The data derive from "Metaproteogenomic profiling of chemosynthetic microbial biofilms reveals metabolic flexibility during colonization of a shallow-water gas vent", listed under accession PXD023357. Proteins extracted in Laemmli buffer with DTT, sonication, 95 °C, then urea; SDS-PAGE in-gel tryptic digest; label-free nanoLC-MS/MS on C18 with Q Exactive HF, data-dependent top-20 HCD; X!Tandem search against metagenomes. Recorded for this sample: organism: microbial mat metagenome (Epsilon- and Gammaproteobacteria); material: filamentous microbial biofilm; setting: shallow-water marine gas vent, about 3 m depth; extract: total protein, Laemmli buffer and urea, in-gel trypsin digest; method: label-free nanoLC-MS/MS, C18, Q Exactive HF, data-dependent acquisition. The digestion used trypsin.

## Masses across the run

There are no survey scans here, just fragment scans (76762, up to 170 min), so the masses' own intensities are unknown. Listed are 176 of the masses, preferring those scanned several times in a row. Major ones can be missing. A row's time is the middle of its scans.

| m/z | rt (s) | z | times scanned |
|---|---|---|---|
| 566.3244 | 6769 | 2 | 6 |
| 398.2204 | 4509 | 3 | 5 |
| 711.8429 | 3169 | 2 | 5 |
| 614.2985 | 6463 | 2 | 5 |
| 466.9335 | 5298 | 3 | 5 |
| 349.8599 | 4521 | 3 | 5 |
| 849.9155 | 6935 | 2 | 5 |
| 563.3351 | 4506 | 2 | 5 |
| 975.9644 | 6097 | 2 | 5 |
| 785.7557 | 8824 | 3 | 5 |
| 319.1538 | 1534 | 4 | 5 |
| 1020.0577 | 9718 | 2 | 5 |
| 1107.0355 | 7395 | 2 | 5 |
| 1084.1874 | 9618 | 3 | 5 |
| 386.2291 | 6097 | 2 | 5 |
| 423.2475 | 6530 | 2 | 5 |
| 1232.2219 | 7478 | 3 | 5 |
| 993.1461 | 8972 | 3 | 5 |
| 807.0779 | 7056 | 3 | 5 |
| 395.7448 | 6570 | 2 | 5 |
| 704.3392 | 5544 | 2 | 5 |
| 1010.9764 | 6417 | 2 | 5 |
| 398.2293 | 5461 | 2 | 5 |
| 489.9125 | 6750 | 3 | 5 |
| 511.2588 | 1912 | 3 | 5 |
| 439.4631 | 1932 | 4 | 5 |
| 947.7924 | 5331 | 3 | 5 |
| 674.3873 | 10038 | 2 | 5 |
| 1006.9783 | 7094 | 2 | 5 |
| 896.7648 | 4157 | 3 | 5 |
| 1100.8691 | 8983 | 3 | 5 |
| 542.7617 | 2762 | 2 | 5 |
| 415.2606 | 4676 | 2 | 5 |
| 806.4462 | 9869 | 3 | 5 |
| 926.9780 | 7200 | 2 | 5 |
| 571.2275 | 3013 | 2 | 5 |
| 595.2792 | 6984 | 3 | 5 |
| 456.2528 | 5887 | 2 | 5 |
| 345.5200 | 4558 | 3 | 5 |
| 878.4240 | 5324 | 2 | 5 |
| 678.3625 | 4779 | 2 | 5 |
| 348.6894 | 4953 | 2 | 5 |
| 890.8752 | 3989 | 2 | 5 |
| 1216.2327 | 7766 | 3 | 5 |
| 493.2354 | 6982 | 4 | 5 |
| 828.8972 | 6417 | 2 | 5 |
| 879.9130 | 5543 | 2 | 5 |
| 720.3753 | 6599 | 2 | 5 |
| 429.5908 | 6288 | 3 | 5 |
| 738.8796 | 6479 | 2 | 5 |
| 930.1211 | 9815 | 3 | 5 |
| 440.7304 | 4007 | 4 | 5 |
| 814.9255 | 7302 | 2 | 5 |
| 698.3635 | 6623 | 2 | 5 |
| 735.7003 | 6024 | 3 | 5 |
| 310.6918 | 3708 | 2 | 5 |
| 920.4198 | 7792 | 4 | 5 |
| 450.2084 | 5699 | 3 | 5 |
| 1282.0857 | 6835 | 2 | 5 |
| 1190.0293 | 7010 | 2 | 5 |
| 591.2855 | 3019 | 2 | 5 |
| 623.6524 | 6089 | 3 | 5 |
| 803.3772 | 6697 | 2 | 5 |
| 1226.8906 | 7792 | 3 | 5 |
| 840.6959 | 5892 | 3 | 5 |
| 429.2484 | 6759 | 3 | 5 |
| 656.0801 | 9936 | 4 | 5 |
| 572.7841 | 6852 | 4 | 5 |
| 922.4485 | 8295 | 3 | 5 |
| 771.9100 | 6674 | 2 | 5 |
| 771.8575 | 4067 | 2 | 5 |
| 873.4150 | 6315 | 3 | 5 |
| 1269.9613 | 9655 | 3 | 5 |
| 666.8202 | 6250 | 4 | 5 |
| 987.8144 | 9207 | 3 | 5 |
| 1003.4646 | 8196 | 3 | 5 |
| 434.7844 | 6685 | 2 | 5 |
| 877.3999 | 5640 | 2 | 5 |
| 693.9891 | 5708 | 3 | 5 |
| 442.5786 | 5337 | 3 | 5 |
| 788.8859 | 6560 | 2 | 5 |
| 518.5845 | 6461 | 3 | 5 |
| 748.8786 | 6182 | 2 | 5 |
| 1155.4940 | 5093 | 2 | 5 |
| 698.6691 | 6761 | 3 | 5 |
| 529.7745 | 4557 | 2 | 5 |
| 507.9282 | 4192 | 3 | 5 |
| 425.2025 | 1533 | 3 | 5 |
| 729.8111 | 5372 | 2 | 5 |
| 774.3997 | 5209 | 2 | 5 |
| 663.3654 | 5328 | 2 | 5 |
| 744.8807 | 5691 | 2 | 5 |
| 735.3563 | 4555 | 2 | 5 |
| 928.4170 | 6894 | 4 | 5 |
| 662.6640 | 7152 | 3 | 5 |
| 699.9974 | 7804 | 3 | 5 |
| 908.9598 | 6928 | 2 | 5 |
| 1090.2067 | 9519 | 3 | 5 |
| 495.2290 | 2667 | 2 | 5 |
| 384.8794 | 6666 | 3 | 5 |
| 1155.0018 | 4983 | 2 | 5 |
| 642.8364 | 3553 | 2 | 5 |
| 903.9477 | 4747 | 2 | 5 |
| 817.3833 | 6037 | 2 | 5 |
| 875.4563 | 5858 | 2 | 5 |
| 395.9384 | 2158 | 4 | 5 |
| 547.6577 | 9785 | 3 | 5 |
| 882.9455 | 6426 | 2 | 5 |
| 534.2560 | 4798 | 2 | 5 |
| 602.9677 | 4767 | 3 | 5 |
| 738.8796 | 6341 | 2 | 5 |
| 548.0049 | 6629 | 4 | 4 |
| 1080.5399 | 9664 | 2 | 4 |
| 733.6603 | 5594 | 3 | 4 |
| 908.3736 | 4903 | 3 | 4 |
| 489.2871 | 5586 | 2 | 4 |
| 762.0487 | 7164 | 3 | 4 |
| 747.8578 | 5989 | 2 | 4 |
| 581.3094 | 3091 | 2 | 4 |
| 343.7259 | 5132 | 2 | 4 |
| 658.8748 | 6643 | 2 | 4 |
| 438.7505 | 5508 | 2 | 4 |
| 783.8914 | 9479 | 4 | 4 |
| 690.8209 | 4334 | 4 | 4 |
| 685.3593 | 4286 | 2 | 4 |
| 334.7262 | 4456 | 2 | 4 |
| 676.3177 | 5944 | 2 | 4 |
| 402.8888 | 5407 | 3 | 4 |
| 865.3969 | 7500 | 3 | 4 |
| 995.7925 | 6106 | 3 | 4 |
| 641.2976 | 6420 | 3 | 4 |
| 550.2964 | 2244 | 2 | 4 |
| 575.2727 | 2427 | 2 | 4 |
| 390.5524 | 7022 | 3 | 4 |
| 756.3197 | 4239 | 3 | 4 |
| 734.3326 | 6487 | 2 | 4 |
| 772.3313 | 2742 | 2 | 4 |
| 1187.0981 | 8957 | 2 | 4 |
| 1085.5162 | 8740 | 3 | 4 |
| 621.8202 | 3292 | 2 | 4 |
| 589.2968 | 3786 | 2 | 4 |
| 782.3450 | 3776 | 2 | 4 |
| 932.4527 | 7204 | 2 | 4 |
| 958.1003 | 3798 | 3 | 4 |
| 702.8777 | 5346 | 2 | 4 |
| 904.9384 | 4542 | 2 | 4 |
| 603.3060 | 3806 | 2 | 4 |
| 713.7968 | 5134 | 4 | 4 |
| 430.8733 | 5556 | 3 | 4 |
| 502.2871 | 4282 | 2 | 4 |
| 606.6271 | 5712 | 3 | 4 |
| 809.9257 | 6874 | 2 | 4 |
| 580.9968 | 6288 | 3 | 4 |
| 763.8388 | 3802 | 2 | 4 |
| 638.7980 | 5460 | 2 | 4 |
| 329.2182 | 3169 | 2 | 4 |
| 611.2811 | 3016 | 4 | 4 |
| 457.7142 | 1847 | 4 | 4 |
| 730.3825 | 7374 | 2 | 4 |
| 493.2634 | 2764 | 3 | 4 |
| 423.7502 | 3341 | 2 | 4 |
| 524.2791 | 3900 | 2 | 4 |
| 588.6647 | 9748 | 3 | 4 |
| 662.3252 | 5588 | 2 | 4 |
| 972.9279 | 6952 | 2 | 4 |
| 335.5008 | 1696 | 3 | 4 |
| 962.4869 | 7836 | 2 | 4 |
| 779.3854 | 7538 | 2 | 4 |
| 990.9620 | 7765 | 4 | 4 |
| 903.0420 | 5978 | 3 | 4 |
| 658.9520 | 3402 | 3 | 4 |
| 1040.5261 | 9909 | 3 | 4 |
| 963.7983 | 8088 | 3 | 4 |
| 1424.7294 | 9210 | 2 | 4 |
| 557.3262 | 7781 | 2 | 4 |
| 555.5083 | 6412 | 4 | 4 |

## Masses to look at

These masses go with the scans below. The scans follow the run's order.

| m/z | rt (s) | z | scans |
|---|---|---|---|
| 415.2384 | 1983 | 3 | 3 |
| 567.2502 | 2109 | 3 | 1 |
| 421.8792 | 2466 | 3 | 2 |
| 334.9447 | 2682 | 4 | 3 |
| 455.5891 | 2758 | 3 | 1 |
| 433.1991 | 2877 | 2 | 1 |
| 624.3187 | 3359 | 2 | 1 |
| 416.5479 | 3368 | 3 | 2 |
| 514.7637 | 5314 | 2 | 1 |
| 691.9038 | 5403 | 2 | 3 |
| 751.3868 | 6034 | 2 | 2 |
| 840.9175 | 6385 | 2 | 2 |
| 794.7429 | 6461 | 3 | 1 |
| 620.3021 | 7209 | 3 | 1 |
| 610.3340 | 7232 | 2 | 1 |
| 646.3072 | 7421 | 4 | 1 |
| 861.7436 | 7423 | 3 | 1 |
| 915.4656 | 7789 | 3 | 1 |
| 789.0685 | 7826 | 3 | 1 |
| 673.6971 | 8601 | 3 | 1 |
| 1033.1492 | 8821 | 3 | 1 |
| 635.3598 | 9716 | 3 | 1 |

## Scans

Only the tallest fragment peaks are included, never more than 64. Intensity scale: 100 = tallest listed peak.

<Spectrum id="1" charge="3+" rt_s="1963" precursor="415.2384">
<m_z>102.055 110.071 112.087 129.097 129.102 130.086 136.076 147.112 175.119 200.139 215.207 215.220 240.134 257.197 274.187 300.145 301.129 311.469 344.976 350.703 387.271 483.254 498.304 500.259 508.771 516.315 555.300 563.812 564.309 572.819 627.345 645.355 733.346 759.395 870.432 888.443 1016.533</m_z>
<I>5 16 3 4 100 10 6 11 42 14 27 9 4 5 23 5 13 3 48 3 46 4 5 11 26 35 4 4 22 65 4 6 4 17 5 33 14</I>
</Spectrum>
ID: none found

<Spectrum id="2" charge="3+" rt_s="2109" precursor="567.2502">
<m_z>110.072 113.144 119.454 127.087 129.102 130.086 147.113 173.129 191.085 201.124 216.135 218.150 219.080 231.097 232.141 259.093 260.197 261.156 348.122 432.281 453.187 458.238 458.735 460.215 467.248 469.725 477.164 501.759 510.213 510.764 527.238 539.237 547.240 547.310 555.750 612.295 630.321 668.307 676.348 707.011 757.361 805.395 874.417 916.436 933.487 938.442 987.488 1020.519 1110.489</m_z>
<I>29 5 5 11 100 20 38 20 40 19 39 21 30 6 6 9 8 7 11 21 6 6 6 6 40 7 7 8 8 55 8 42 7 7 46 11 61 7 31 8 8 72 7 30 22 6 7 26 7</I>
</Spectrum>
ID: M[Oxidation]AEEIGN[Deamidated]GGGHPNASGGK
Probability correct: 98%
Not ruled out: none found
Fragment assignments:
m/z 147.113: y1
m/z 261.156: y3
m/z 630.321: y7
m/z 938.442: y11
m/z 469.725: y11²⁺
m/z 527.238: y12²⁺
m/z 1110.489: y13
m/z 555.750: y13²⁺
m/z 612.295: y14²⁺
m/z 219.080: b2
m/z 348.122: b3
m/z 477.164: b4
m/z 129.102: y1-H2O
m/z 130.086: y1-NH3
m/z 547.240: y13-NH3²⁺
m/z 668.307: y15-NH3²⁺
m/z 191.085: a2
m/z 110.072: immonium H

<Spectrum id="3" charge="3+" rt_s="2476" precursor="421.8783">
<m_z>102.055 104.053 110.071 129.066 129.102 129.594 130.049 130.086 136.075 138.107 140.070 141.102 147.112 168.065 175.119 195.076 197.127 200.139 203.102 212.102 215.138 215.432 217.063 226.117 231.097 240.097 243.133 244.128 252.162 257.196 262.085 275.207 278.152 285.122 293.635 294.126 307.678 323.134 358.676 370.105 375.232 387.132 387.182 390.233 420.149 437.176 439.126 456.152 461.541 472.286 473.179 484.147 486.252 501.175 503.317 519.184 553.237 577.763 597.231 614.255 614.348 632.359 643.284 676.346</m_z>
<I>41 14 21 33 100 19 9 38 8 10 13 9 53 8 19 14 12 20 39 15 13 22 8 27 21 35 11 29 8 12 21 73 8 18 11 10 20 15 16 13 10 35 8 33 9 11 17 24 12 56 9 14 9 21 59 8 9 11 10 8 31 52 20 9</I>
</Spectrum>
ID: EQM[Oxidation]NIEIDKK
Probability correct: 99%
Not ruled out: none found
Fragment assignments:
m/z 147.112: y1
m/z 275.207: y2
m/z 138.107: y2²⁺
m/z 390.233: y3
m/z 503.317: y4
m/z 252.162: y4²⁺
m/z 632.359: y5
m/z 519.184: b4
m/z 129.102: y1-H2O
m/z 130.086: y1-NH3
m/z 257.196: y2-H2O
m/z 129.594: y2-NH3²⁺
m/z 614.348: y5-H2O
m/z 307.678: y5-H2O²⁺
m/z 240.097: b2-H2O
m/z 387.132: b3-H2O
m/z 501.175: b4-H2O
m/z 614.255: b5-H2O
m/z 102.055: a1
m/z 215.138: internal IE-CO
m/z 243.133: internal IE
m/z 244.128: internal DK
m/z 262.085: internal M[Oxidation]N
m/z 486.252: internal EIDK
m/z 104.053: immonium M

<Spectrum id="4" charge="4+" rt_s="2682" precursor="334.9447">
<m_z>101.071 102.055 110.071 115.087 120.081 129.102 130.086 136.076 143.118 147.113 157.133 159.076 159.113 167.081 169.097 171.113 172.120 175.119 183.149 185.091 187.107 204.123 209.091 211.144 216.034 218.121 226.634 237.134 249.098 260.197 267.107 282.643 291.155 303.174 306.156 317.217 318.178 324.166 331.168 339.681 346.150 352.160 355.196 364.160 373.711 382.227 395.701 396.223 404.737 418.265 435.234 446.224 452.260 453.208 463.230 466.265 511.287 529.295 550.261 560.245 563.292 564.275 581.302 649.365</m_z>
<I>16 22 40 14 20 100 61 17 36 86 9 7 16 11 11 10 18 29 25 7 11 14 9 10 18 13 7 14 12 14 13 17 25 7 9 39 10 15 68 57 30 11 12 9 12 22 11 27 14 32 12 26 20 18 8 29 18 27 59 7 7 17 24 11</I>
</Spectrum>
ID: KSVHEPLQTGIK
Probability correct: 99%
Not ruled out: none found
Fragment assignments:
m/z 147.113: y1
m/z 260.197: y2
m/z 317.217: y3
m/z 159.113: y3²⁺
m/z 418.265: y4
m/z 452.260: b4
m/z 226.634: b4²⁺
m/z 581.302: b5
m/z 291.155: b5²⁺
m/z 339.681: b6²⁺
m/z 396.223: b7²⁺
m/z 129.102: y1-H2O
m/z 130.086: y1-NH3
m/z 529.295: y5-NH3
m/z 435.234: b4-NH3
m/z 218.121: b4-NH3²⁺
m/z 563.292: b5-H2O
m/z 564.275: b5-NH3
m/z 282.643: b5-NH3²⁺
m/z 331.168: b6-NH3²⁺
m/z 143.118: internal GI-CO
m/z 159.076: internal TG
m/z 169.097: internal SV-H2O
m/z 171.113: internal GI
m/z 183.149: internal PL-CO
m/z 187.107: internal SV
m/z 211.144: internal PL
m/z 237.134: internal VH
m/z 249.098: internal HE-H2O
m/z 267.107: internal HE
m/z 306.156: internal SVH-H2O
m/z 324.166: internal SVH
m/z 346.150: internal HEP-H2O
m/z 364.160: internal HEP
m/z 453.208: internal SVHE
m/z 463.230: internal VHEP
m/z 101.071: immonium Q
m/z 102.055: immonium E
m/z 110.071: immonium H

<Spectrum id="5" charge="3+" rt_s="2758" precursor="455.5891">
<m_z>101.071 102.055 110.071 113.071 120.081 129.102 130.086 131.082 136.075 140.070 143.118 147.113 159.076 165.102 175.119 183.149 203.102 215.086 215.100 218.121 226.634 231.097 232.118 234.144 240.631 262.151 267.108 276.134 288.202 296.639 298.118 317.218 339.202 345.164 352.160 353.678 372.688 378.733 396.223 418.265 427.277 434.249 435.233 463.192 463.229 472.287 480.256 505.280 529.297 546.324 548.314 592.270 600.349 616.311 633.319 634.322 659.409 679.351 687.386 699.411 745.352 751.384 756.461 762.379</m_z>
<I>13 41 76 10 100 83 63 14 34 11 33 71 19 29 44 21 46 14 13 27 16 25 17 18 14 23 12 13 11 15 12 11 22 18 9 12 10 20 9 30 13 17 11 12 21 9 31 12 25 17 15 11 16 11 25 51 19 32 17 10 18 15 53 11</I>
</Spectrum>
ID: KS[Formyl]VHEPLQTGIK
Probability correct: 40%
Not ruled out: [Formyl]-KSVHEPLQTGIK, 30%; K[Formyl]SVHEPLQTGIK, 15%
These differ only in where the modification sits.
Fragment assignments for the leading candidate:
m/z 147.113: y1
m/z 317.218: y3
m/z 418.265: y4
m/z 546.324: y5
m/z 659.409: y6
m/z 756.461: y7
m/z 378.733: y7²⁺
m/z 480.256: b4
m/z 240.631: b4²⁺
m/z 353.678: b6²⁺
m/z 129.102: y1-H2O
m/z 130.086: y1-NH3
m/z 529.297: y5-NH3
m/z 434.249: y8-H2O²⁺
m/z 463.229: b4-NH3
m/z 232.118: b4-NH3²⁺
m/z 592.270: b5-NH3
m/z 296.639: b5-NH3²⁺
m/z 345.164: b6-NH3²⁺
m/z 339.202: internal PLQ
m/z 352.160: internal S[Formyl]VH
m/z 101.071: immonium Q
m/z 102.055: immonium E
m/z 110.071: immonium H

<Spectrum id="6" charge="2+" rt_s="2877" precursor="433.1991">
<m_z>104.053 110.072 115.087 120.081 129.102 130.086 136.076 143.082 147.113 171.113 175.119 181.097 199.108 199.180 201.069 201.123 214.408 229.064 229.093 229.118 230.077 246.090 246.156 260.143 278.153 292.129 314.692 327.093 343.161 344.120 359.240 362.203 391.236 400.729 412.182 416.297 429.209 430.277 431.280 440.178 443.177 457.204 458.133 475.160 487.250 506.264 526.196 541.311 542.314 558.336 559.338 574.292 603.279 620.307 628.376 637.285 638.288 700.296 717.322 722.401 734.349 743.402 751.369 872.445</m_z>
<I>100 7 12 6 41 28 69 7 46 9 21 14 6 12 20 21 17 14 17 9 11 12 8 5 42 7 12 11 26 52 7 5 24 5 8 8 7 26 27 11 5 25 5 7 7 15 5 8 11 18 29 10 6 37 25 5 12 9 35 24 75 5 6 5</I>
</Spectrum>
ID: MNNDLMK
Probability correct: 99%
Not ruled out: none found
Fragment assignments:
m/z 147.113: y1
m/z 278.153: y2
m/z 391.236: y3
m/z 506.264: y4
m/z 620.307: y5
m/z 734.349: y6
m/z 246.090: b2
m/z 475.160: b4
m/z 129.102: y1-H2O
m/z 130.086: y1-NH3
m/z 260.143: y2-H2O
m/z 603.279: y5-NH3
m/z 717.322: y6-NH3
m/z 229.064: b2-NH3
m/z 458.133: b4-NH3
m/z 343.161: internal NDL
m/z 344.120: internal NND
m/z 457.204: internal NNDL
m/z 104.053: immonium M

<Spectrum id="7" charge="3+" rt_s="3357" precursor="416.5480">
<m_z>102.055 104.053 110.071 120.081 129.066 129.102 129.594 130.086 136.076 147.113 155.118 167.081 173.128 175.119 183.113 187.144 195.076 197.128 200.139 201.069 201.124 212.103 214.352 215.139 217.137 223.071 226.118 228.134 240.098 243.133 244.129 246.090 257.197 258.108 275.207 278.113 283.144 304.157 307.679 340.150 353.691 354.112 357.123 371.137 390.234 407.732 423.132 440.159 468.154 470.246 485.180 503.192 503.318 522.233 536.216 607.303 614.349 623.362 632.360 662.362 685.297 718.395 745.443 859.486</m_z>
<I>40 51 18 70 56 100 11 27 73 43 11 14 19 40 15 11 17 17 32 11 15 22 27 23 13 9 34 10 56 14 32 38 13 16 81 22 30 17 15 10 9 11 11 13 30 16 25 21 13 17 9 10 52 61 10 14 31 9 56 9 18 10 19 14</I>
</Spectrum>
Against scan 3, this peptide measures about 15.99 Da lighter. Shared peaks include that scan's y1, y2, y3, y4 and y5. Shifted by that mass: that scan's b4 to 503.192.
ID: EQMNIEIDKK
Probability correct: 99%
Not ruled out: none found
Fragment assignments:
m/z 147.113: y1
m/z 275.207: y2
m/z 390.234: y3
m/z 503.318: y4
m/z 632.360: y5
m/z 745.443: y6
m/z 859.486: y7
m/z 258.108: b2
m/z 503.192: b4
m/z 129.102: y1-H2O
m/z 130.086: y1-NH3
m/z 257.197: y2-H2O
m/z 129.594: y2-NH3²⁺
m/z 614.349: y5-H2O
m/z 307.679: y5-H2O²⁺
m/z 240.098: b2-H2O
m/z 371.137: b3-H2O
m/z 485.180: b4-H2O
m/z 102.055: a1
m/z 104.053: immonium M

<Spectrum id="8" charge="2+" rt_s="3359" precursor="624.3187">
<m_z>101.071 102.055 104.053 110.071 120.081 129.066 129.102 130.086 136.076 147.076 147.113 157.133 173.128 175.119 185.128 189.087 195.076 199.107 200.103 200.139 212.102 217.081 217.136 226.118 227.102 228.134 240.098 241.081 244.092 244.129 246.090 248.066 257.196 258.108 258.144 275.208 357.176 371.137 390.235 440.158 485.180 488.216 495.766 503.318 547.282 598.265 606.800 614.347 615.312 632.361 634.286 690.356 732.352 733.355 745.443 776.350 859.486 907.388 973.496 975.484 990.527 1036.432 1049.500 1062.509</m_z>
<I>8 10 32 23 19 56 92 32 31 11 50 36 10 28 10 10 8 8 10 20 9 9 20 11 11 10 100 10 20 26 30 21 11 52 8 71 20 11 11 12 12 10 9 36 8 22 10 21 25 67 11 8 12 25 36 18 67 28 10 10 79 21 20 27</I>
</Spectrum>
The same neutral mass as scan 7, at another charge and at about the same time. Shared peaks include scan 7's b2, y1, y2, y3, y4, y5, y6 and y7.
ID: EQMNIEIDKK
Probability correct: 99%
Not ruled out: none found
Fragment assignments:
m/z 147.113: y1
m/z 275.208: y2
m/z 390.235: y3
m/z 503.318: y4
m/z 632.361: y5
m/z 745.443: y6
m/z 859.486: y7
m/z 990.527: y8
m/z 495.766: y8²⁺
m/z 258.108: b2
m/z 129.102: y1-H2O
m/z 130.086: y1-NH3
m/z 257.196: y2-H2O
m/z 614.347: y5-H2O
m/z 973.496: y8-NH3
m/z 240.098: b2-H2O
m/z 241.081: b2-NH3
m/z 371.137: b3-H2O
m/z 485.180: b4-H2O
m/z 598.265: b5-H2O
m/z 102.055: a1
m/z 615.312: precursor-H2O²⁺
m/z 200.139: internal NI-CO
m/z 228.134: internal NI
m/z 244.129: internal DK
m/z 246.090: internal MN
m/z 357.176: internal NIE
m/z 488.216: internal MNIE
m/z 101.071: immonium Q
m/z 104.053: immonium M

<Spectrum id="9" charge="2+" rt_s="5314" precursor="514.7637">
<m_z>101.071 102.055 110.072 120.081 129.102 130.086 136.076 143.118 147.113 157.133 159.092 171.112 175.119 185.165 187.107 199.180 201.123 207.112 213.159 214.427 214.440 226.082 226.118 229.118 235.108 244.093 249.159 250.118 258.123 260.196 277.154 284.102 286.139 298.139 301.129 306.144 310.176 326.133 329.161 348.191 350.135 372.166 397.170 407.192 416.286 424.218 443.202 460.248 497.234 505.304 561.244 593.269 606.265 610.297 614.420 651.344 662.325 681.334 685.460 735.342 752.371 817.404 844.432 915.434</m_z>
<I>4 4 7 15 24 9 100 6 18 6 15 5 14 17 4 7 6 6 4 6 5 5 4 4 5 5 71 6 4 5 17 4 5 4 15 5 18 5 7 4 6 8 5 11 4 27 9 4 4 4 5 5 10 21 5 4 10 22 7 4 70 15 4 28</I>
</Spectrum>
ID: IYAAWNYK
Probability correct: 99%
Not ruled out: none found
Fragment assignments:
m/z 147.113: y1
m/z 310.176: y2
m/z 424.218: y3
m/z 610.297: y4
m/z 681.334: y5
m/z 752.371: y6
m/z 915.434: y7
m/z 277.154: b2
m/z 348.191: b3
m/z 129.102: y1-H2O
m/z 130.086: y1-NH3
m/z 407.192: y3-NH3
m/z 593.269: y4-NH3
m/z 735.342: y6-NH3
m/z 249.159: a2
m/z 207.112: internal YA-CO
m/z 235.108: internal YA
m/z 258.123: internal AW
m/z 301.129: internal WN
m/z 306.144: internal YAA
m/z 329.161: internal AAW
m/z 372.166: internal AWN
m/z 443.202: internal AAWN
m/z 136.076: immonium Y
m/z 159.092: immonium W

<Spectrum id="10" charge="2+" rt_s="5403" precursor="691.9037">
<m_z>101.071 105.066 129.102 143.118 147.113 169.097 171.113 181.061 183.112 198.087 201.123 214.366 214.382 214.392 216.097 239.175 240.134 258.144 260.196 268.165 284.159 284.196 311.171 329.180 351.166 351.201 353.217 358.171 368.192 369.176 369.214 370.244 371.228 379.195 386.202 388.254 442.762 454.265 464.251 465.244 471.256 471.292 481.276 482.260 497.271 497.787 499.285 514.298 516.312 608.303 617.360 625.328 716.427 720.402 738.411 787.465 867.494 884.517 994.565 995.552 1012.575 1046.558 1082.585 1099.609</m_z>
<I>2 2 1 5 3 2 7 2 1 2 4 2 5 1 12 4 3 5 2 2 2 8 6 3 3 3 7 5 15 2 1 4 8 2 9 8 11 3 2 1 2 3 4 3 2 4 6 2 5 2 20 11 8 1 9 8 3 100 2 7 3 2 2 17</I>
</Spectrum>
ID: LGISQPAVTQQIK
Probability correct: 99%
Not ruled out: none found
Fragment assignments:
m/z 147.113: y1
m/z 260.196: y2
m/z 388.254: y3
m/z 516.312: y4
m/z 617.360: y5
m/z 716.427: y6
m/z 787.465: y7
m/z 884.517: y8
m/z 442.762: y8²⁺
m/z 1012.575: y9
m/z 1099.609: y10
m/z 171.113: b2
m/z 284.196: b3
m/z 371.228: b4
m/z 499.285: b5
m/z 867.494: b9
m/z 995.552: b10
m/z 129.102: y1-H2O
m/z 370.244: y3-H2O
m/z 994.565: y9-H2O
m/z 497.787: y9-H2O²⁺
m/z 1082.585: y10-NH3
m/z 353.217: b4-H2O
m/z 481.276: b5-H2O
m/z 482.260: b5-NH3
m/z 143.118: a2
m/z 471.292: a5
m/z 169.097: internal PA
m/z 183.112: internal IS-H2O
m/z 198.087: internal SQ-H2O
m/z 201.123: internal IS
m/z 216.097: internal SQ
m/z 240.134: internal GIS-H2O
m/z 258.144: internal GIS
m/z 268.165: internal PAV
m/z 311.171: internal ISQ-H2O
m/z 329.180: internal ISQ
m/z 358.171: internal TQQ
m/z 369.214: internal PAVT
m/z 386.202: internal GISQ
m/z 471.256: internal TQQI
m/z 497.271: internal PAVTQ
m/z 625.328: internal PAVTQQ
m/z 101.071: immonium Q

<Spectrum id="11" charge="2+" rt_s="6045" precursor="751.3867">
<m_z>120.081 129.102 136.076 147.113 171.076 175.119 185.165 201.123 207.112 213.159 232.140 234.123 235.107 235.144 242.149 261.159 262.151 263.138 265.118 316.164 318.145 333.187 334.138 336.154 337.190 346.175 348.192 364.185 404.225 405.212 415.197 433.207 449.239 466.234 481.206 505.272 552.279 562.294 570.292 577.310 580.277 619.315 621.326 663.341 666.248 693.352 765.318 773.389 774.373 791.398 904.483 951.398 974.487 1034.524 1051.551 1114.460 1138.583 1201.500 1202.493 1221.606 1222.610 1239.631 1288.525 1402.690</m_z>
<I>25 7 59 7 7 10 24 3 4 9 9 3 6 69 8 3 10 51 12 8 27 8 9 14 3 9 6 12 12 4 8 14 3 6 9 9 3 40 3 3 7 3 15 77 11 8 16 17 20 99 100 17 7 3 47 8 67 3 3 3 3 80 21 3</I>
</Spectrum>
ID: VYTSFLQTGTATGR
Probability correct: 99%
Not ruled out: none found
Fragment assignments:
m/z 175.119: y1
m/z 232.140: y2
m/z 333.187: y3
m/z 404.225: y4
m/z 505.272: y5
m/z 562.294: y6
m/z 663.341: y7
m/z 791.398: y8
m/z 904.483: y9
m/z 1051.551: y10
m/z 1138.583: y11
m/z 1239.631: y12
m/z 1402.690: y13
m/z 263.138: b2
m/z 364.185: b3
m/z 316.164: y3-NH3
m/z 773.389: y8-H2O
m/z 774.373: y8-NH3
m/z 1034.524: y10-NH3
m/z 1222.610: y12-NH3
m/z 346.175: b3-H2O
m/z 433.207: b4-H2O
m/z 580.277: b5-H2O
m/z 693.352: b6-H2O
m/z 235.144: a2
m/z 207.112: internal SF-CO
m/z 235.107: internal SF
m/z 242.149: internal LQ
m/z 261.159: internal FL
m/z 265.118: internal YT
m/z 318.145: internal TSF-H2O
m/z 336.154: internal TSF
m/z 348.192: internal SFL
m/z 449.239: internal TSFL
m/z 120.081: immonium F
m/z 136.076: immonium Y

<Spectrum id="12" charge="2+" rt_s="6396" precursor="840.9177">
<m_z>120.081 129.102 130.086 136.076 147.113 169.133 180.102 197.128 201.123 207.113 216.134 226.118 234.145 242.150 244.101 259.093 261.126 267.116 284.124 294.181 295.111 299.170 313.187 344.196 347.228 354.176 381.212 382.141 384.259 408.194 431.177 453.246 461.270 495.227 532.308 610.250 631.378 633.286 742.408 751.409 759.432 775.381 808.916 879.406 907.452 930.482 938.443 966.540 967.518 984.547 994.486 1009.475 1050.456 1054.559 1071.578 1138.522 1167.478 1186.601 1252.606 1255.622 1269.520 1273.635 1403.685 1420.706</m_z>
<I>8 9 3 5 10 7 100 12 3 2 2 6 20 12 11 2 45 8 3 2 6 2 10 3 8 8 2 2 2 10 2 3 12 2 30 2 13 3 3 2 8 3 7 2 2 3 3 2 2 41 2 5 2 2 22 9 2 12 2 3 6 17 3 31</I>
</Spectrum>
ID: LM[Oxidation]FSDSPQQVANLSK
Probability correct: 99%
Not ruled out: none found
Fragment assignments:
m/z 147.113: y1
m/z 234.145: y2
m/z 347.228: y3
m/z 461.270: y4
m/z 532.308: y5
m/z 631.378: y6
m/z 759.432: y7
m/z 984.547: y9
m/z 1071.578: y10
m/z 1186.601: y11
m/z 1273.635: y12
m/z 1420.706: y13
m/z 261.126: b2
m/z 408.194: b3
m/z 495.227: b4
m/z 610.250: b5
m/z 1050.456: b9
m/z 129.102: y1-H2O
m/z 130.086: y1-NH3
m/z 216.134: y2-H2O
m/z 742.408: y7-NH3
m/z 966.540: y9-H2O
m/z 967.518: y9-NH3
m/z 1054.559: y10-NH3
m/z 1255.622: y12-H2O
m/z 1403.685: y13-NH3
m/z 197.128: b2-CH4SO
m/z 344.196: b3-CH4SO
m/z 633.286: b6-CH4SO
m/z 808.916: precursor-CH4SO²⁺
m/z 201.123: internal LS
m/z 226.118: internal PQ
m/z 267.116: internal M[Oxidation]F-CO
m/z 295.111: internal M[Oxidation]F
m/z 299.170: internal QVA
m/z 354.176: internal PQQ
m/z 382.141: internal M[Oxidation]FS
m/z 453.246: internal PQQV
m/z 120.081: immonium F

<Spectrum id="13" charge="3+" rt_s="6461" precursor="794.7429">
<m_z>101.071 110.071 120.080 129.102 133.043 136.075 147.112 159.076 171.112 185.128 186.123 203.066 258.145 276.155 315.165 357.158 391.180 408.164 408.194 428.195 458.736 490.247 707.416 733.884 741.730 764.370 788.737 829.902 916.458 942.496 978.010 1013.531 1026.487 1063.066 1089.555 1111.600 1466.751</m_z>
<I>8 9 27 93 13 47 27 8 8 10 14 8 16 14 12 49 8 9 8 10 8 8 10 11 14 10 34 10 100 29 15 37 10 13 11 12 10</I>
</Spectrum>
ID: C[Carbamidomethyl]PVAAIRPAMVDGKPSLEVDEK
Probability correct: 90%
Not ruled out: none found
Fragment assignments:
m/z 147.112: y1
m/z 276.155: y2
m/z 391.180: y3
m/z 490.247: y4
m/z 916.458: y8
m/z 458.736: y8²⁺
m/z 942.496: y17²⁺
m/z 978.010: y18²⁺
m/z 1013.531: y19²⁺
m/z 1063.066: y20²⁺
m/z 1111.600: y21²⁺
m/z 357.158: b3
m/z 428.195: b4
m/z 1466.751: b14
m/z 733.884: b14²⁺
m/z 129.102: y1-H2O
m/z 258.145: y2-H2O
m/z 133.043: a1
m/z 788.737: precursor-H2O³⁺
m/z 171.112: internal VA
m/z 185.128: internal AI
m/z 186.123: internal GK

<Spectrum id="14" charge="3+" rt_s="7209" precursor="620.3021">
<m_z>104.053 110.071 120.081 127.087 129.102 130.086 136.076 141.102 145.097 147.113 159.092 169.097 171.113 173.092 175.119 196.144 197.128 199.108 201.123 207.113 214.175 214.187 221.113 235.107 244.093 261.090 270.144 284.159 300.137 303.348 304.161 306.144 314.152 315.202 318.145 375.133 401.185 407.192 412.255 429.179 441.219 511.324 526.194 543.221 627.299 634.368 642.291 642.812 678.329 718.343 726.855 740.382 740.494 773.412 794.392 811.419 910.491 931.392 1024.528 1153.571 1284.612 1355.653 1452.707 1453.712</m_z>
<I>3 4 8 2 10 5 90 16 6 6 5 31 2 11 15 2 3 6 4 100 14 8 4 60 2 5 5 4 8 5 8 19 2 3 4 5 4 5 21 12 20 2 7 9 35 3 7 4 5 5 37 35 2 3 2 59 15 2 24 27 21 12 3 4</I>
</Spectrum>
ID: AYATPAMENVALWHER
Probability correct: 99%
Not ruled out: none found
Fragment assignments:
m/z 175.119: y1
m/z 304.161: y2
m/z 441.219: y3
m/z 221.113: y3²⁺
m/z 627.299: y4
m/z 314.152: y4²⁺
m/z 740.382: y5
m/z 811.419: y6
m/z 910.491: y7
m/z 1024.528: y8
m/z 1153.571: y9
m/z 1284.612: y10
m/z 642.812: y10²⁺
m/z 1355.653: y11
m/z 678.329: y11²⁺
m/z 1452.707: y12
m/z 726.855: y12²⁺
m/z 235.107: b2
m/z 306.144: b3
m/z 407.192: b4
m/z 794.392: y6-NH3
m/z 718.343: y12-NH3²⁺
m/z 931.392: b9-H2O
m/z 207.113: a2
m/z 141.102: internal PA-CO
m/z 145.097: internal AT-CO
m/z 169.097: internal PA
m/z 171.113: internal VA
m/z 173.092: internal AT
m/z 199.108: internal TP
m/z 244.093: internal EN
m/z 261.090: internal ME
m/z 270.144: internal ATP
m/z 300.137: internal PAM
m/z 375.133: internal MEN
m/z 401.185: internal TPAM
m/z 429.179: internal PAME
m/z 543.221: internal PAMEN
m/z 642.291: internal PAMENV
m/z 104.053: immonium M
m/z 110.071: immonium H
m/z 136.076: immonium Y
m/z 159.092: immonium W
m/z 1453.712: y12 iso1

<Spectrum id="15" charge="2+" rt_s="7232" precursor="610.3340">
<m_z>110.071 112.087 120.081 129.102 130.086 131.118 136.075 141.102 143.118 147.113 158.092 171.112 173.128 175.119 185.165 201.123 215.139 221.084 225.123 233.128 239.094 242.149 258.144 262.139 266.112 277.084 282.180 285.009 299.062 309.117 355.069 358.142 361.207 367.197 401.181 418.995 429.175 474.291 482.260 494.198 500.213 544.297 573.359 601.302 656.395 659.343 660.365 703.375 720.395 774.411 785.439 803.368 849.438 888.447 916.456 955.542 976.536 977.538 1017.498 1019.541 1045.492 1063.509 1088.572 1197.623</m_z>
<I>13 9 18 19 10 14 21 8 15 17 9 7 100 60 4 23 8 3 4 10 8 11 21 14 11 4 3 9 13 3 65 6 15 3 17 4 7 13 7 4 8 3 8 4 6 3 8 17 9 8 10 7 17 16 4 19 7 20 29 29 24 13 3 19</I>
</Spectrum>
ID: unknown

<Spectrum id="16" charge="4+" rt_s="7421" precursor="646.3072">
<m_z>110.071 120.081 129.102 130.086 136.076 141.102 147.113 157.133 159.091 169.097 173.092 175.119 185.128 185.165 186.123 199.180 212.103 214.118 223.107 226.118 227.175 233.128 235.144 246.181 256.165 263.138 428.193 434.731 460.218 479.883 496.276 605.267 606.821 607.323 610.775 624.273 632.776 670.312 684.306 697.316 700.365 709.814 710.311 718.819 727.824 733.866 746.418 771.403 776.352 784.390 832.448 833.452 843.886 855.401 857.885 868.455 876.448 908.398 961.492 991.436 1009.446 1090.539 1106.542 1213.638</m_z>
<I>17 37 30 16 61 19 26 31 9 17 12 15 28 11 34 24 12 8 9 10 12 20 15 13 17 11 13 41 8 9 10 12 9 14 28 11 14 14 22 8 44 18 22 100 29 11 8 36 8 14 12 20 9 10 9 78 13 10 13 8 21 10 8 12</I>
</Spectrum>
ID: ATGQEHFHTPNFSPYPAGFSYVK
Probability correct: 99%
Not ruled out: none found
Fragment assignments:
m/z 147.113: y1
m/z 246.181: y2
m/z 496.276: y4
m/z 700.365: y6
m/z 771.403: y7
m/z 868.455: y8
m/z 434.731: y8²⁺
m/z 173.092: b2
m/z 624.273: b6
m/z 908.398: b8
m/z 1009.446: b9
m/z 610.775: b11²⁺
m/z 684.306: b12²⁺
m/z 727.824: b13²⁺
m/z 776.352: b14²⁺
m/z 857.885: b15²⁺
m/z 129.102: y1-H2O
m/z 130.086: y1-NH3
m/z 212.103: b3-H2O
m/z 991.436: b9-H2O
m/z 718.819: b13-H2O²⁺
m/z 141.102: internal PA-CO
m/z 169.097: internal PA
m/z 226.118: internal PAG
m/z 235.144: internal YV-CO
m/z 263.138: internal YV
m/z 460.218: internal TPNF
m/z 110.071: immonium H
m/z 120.081: immonium F
m/z 136.076: immonium Y

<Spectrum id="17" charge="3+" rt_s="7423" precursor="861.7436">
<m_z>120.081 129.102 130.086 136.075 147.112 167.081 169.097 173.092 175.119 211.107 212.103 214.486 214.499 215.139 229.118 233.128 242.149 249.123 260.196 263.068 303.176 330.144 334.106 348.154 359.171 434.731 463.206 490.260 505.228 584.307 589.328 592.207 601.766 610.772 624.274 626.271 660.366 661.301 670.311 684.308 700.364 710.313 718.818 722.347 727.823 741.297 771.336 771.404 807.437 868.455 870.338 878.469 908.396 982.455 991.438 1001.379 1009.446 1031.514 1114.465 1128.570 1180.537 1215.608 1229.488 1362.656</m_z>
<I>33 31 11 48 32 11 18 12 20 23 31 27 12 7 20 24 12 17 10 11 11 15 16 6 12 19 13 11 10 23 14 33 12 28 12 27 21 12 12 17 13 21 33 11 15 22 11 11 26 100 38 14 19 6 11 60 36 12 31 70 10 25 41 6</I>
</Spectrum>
ID: ATGQEHFHTPNFSPYPAGFSYVK as its M+1 isotope
Probability correct: 99%
Not ruled out: none found
Fragment assignments:
m/z 147.112: y1
m/z 700.364: y6
m/z 771.404: y7
m/z 868.455: y8
m/z 434.731: y8²⁺
m/z 1031.514: y9
m/z 1128.570: y10
m/z 1215.608: y11
m/z 1362.656: y12
m/z 173.092: b2
m/z 624.274: b6
m/z 771.336: b7
m/z 908.396: b8
m/z 1009.446: b9
m/z 505.228: b9²⁺
m/z 610.772: b11²⁺
m/z 684.308: b12²⁺
m/z 727.823: b13²⁺
m/z 129.102: y1-H2O
m/z 130.086: y1-NH3
m/z 212.103: b3-H2O
m/z 991.438: b9-H2O
m/z 601.766: b11-H2O²⁺
m/z 718.818: b13-H2O²⁺
m/z 169.097: internal PA
m/z 330.144: internal SPY-H2O
m/z 348.154: internal SPY
m/z 359.171: internal PNF
m/z 120.081: immonium F
m/z 136.075: immonium Y

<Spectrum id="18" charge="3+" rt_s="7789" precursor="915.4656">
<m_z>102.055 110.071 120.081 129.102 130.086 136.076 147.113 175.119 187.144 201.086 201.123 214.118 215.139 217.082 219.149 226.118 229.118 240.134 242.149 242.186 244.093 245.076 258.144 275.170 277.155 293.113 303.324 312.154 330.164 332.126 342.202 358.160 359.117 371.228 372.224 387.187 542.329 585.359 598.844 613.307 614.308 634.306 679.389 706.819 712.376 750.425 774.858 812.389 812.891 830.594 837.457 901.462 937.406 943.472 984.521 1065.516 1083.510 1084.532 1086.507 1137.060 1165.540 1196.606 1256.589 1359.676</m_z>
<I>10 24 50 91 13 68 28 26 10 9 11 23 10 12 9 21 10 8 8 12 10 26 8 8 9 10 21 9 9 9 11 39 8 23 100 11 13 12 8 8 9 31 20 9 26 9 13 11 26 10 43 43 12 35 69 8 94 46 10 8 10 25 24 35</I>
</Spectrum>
ID: unassigned

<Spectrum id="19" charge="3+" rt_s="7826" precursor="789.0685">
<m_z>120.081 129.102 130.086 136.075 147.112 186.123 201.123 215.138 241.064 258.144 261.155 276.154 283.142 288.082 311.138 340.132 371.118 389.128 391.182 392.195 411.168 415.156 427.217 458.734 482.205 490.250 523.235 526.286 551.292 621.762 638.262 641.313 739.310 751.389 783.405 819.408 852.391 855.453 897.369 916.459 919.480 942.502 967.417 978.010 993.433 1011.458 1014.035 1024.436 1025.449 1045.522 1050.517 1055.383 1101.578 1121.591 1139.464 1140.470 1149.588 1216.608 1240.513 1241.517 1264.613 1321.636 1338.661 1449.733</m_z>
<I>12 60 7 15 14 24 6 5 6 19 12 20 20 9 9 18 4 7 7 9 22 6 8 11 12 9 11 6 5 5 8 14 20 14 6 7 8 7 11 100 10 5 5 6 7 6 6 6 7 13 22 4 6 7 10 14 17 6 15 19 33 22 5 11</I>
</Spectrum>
Relative to scan 13, this peptide measures about 17.02 Da lighter. Shared peaks include scan 13's y1, y2, y3, y4, y8, y8²⁺, y17²⁺ and y18²⁺. Shifted by that mass: that scan's b3 to 340.132, b4 to 411.168, b14 to 1449.733.
ID: C[Pyro-carbamidomethyl]PVAAIRPAMVDGKPSLEVDEK
Probability correct: 75%
Not ruled out: none found
Fragment assignments:
m/z 147.112: y1
m/z 276.154: y2
m/z 391.182: y3
m/z 490.250: y4
m/z 819.408: y7
m/z 916.459: y8
m/z 458.734: y8²⁺
m/z 1101.578: y10
m/z 551.292: y10²⁺
m/z 1216.608: y11
m/z 942.502: y17²⁺
m/z 978.010: y18²⁺
m/z 241.064: b2
m/z 340.132: b3
m/z 411.168: b4
m/z 482.205: b5
m/z 751.389: b7
m/z 919.480: b9
m/z 1050.517: b10
m/z 1149.588: b11
m/z 1264.613: b12
m/z 1321.636: b13
m/z 1449.733: b14
m/z 1045.522: b20²⁺
m/z 129.102: y1-H2O
m/z 130.086: y1-NH3
m/z 258.144: y2-H2O
m/z 1121.591: a11
m/z 186.123: internal GK
m/z 201.123: internal SL
m/z 427.217: internal PSLE
m/z 526.286: internal PSLEV
m/z 641.313: internal PSLEVD

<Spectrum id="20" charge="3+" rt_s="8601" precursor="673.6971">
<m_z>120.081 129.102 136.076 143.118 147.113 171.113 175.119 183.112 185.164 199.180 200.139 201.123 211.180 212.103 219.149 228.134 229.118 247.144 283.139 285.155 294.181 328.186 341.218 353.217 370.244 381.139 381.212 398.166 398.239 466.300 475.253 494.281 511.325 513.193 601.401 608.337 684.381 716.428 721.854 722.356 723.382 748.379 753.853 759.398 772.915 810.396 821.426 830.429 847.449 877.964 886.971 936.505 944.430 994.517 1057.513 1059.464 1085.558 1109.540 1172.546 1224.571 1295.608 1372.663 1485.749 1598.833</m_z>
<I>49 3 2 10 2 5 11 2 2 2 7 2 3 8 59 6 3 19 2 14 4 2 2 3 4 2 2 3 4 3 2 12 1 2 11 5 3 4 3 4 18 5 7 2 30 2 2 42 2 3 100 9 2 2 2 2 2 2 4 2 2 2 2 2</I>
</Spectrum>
ID: none found

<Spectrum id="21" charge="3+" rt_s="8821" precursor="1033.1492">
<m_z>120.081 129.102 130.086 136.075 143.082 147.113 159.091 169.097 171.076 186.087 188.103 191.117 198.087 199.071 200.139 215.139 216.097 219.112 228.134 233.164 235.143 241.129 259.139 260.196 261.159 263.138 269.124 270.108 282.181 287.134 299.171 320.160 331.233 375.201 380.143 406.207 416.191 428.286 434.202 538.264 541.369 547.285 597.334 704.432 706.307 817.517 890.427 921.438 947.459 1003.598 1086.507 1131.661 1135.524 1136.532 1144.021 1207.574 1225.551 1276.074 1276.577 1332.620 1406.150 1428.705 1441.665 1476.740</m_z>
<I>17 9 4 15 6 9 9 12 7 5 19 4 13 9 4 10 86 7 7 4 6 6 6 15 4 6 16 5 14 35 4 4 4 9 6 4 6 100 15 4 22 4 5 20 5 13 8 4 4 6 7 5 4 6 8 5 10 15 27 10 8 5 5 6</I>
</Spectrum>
ID: NTAFLTYDYDDSSKDDDQWLYLPALK
Probability correct: 99%
Not ruled out: none found
Fragment assignments:
m/z 147.113: y1
m/z 260.196: y2
m/z 331.233: y3
m/z 428.286: y4
m/z 541.369: y5
m/z 704.432: y6
m/z 817.517: y7
m/z 1003.598: y8
m/z 1131.661: y9
m/z 1476.740: y12
m/z 947.459: y16²⁺
m/z 1086.507: y18²⁺
m/z 1144.021: y19²⁺
m/z 1225.551: y20²⁺
m/z 1276.074: y21²⁺
m/z 1332.620: y22²⁺
m/z 1406.150: y23²⁺
m/z 1441.665: y24²⁺
m/z 216.097: b2
m/z 287.134: b3
m/z 434.202: b4
m/z 547.285: b5
m/z 129.102: y1-H2O
m/z 130.086: y1-NH3
m/z 198.087: b2-H2O
m/z 199.071: b2-NH3
m/z 269.124: b3-H2O
m/z 270.108: b3-NH3
m/z 416.191: b4-H2O
m/z 188.103: a2
m/z 259.139: a3
m/z 406.207: a4
m/z 169.097: internal PA
m/z 191.117: internal AF-CO
m/z 215.139: internal LT
m/z 219.112: internal AF
m/z 233.164: internal FL-CO
m/z 261.159: internal FL
m/z 282.181: internal LPA
m/z 320.160: internal TAF
m/z 380.143: internal TYD
m/z 120.081: immonium F
m/z 136.075: immonium Y
m/z 159.091: immonium W
m/z 1276.577: y21²⁺ iso1

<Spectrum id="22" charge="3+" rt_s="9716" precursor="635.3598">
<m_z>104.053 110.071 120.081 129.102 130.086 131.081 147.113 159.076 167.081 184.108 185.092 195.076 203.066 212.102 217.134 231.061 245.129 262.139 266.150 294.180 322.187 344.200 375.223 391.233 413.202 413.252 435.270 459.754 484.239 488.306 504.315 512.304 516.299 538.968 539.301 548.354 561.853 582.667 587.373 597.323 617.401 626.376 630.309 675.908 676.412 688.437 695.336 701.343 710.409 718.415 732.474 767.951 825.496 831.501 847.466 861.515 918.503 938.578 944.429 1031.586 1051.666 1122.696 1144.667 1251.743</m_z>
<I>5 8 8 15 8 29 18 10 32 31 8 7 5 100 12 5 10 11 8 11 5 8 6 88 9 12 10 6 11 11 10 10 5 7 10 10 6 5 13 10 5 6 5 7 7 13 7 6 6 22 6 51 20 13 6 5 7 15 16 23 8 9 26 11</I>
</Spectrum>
ID: SAPNPSVEAILHALIPFK
Probability correct: 98%
Not ruled out: none found
Fragment assignments:
m/z 147.113: y1
m/z 294.180: y2
m/z 391.233: y3
m/z 504.315: y4
m/z 617.401: y5
m/z 688.437: y6
m/z 825.496: y7
m/z 413.252: y7²⁺
m/z 938.578: y8
m/z 1051.666: y9
m/z 1122.696: y10
m/z 561.853: y10²⁺
m/z 1251.743: y11
m/z 626.376: y11²⁺
m/z 675.908: y12²⁺
m/z 767.951: y14²⁺
m/z 582.667: y16³⁺
m/z 159.076: b2
m/z 129.102: y1-H2O
m/z 130.086: y1-NH3
m/z 131.081: a2
m/z 167.081: internal PS-H2O
m/z 184.108: internal PN-CO
m/z 185.092: internal PS
m/z 212.102: internal PN
m/z 217.134: internal PF-CO
m/z 245.129: internal PF
m/z 322.187: internal LHA
m/z 413.202: internal PSVE
m/z 435.270: internal AILH
m/z 484.239: internal PSVEA
m/z 597.323: internal PSVEAI
m/z 110.071: immonium H
m/z 120.081: immonium F
m/z 676.412: y12²⁺ iso1

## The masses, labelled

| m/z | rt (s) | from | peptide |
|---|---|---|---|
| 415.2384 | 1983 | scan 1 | unknown |
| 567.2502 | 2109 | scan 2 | M[Oxidation]AEEIGN[Deamidated]GGGHPNASGGK |
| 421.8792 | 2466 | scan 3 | EQM[Oxidation]NIEIDKK |
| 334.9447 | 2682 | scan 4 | KSVHEPLQTGIK |
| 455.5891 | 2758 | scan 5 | KS[Formyl]VHEPLQTGIK (site uncertain) |
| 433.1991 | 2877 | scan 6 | MNNDLMK |
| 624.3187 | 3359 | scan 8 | EQMNIEIDKK |
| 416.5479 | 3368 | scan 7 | EQMNIEIDKK |
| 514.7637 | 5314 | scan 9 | IYAAWNYK |
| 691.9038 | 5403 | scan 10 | LGISQPAVTQQIK |
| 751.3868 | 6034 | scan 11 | VYTSFLQTGTATGR |
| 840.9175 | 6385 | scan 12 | LM[Oxidation]FSDSPQQVANLSK |
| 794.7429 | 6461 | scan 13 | C[Carbamidomethyl]PVAAIRPAMVDGKPSLEVDEK |
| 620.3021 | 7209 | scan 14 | AYATPAMENVALWHER |
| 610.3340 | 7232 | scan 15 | unknown |
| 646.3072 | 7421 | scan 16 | ATGQEHFHTPNFSPYPAGFSYVK |
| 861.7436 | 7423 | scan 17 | ATGQEHFHTPNFSPYPAGFSYVK as its M+1 isotope |
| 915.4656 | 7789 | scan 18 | unknown |
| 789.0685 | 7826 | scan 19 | C[Pyro-carbamidomethyl]PVAAIRPAMVDGKPSLEVDEK (uncertain) |
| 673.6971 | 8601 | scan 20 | unknown |
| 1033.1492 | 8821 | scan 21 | NTAFLTYDYDDSSKDDDQWLYLPALK |
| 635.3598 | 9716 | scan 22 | SAPNPSVEAILHALIPFK |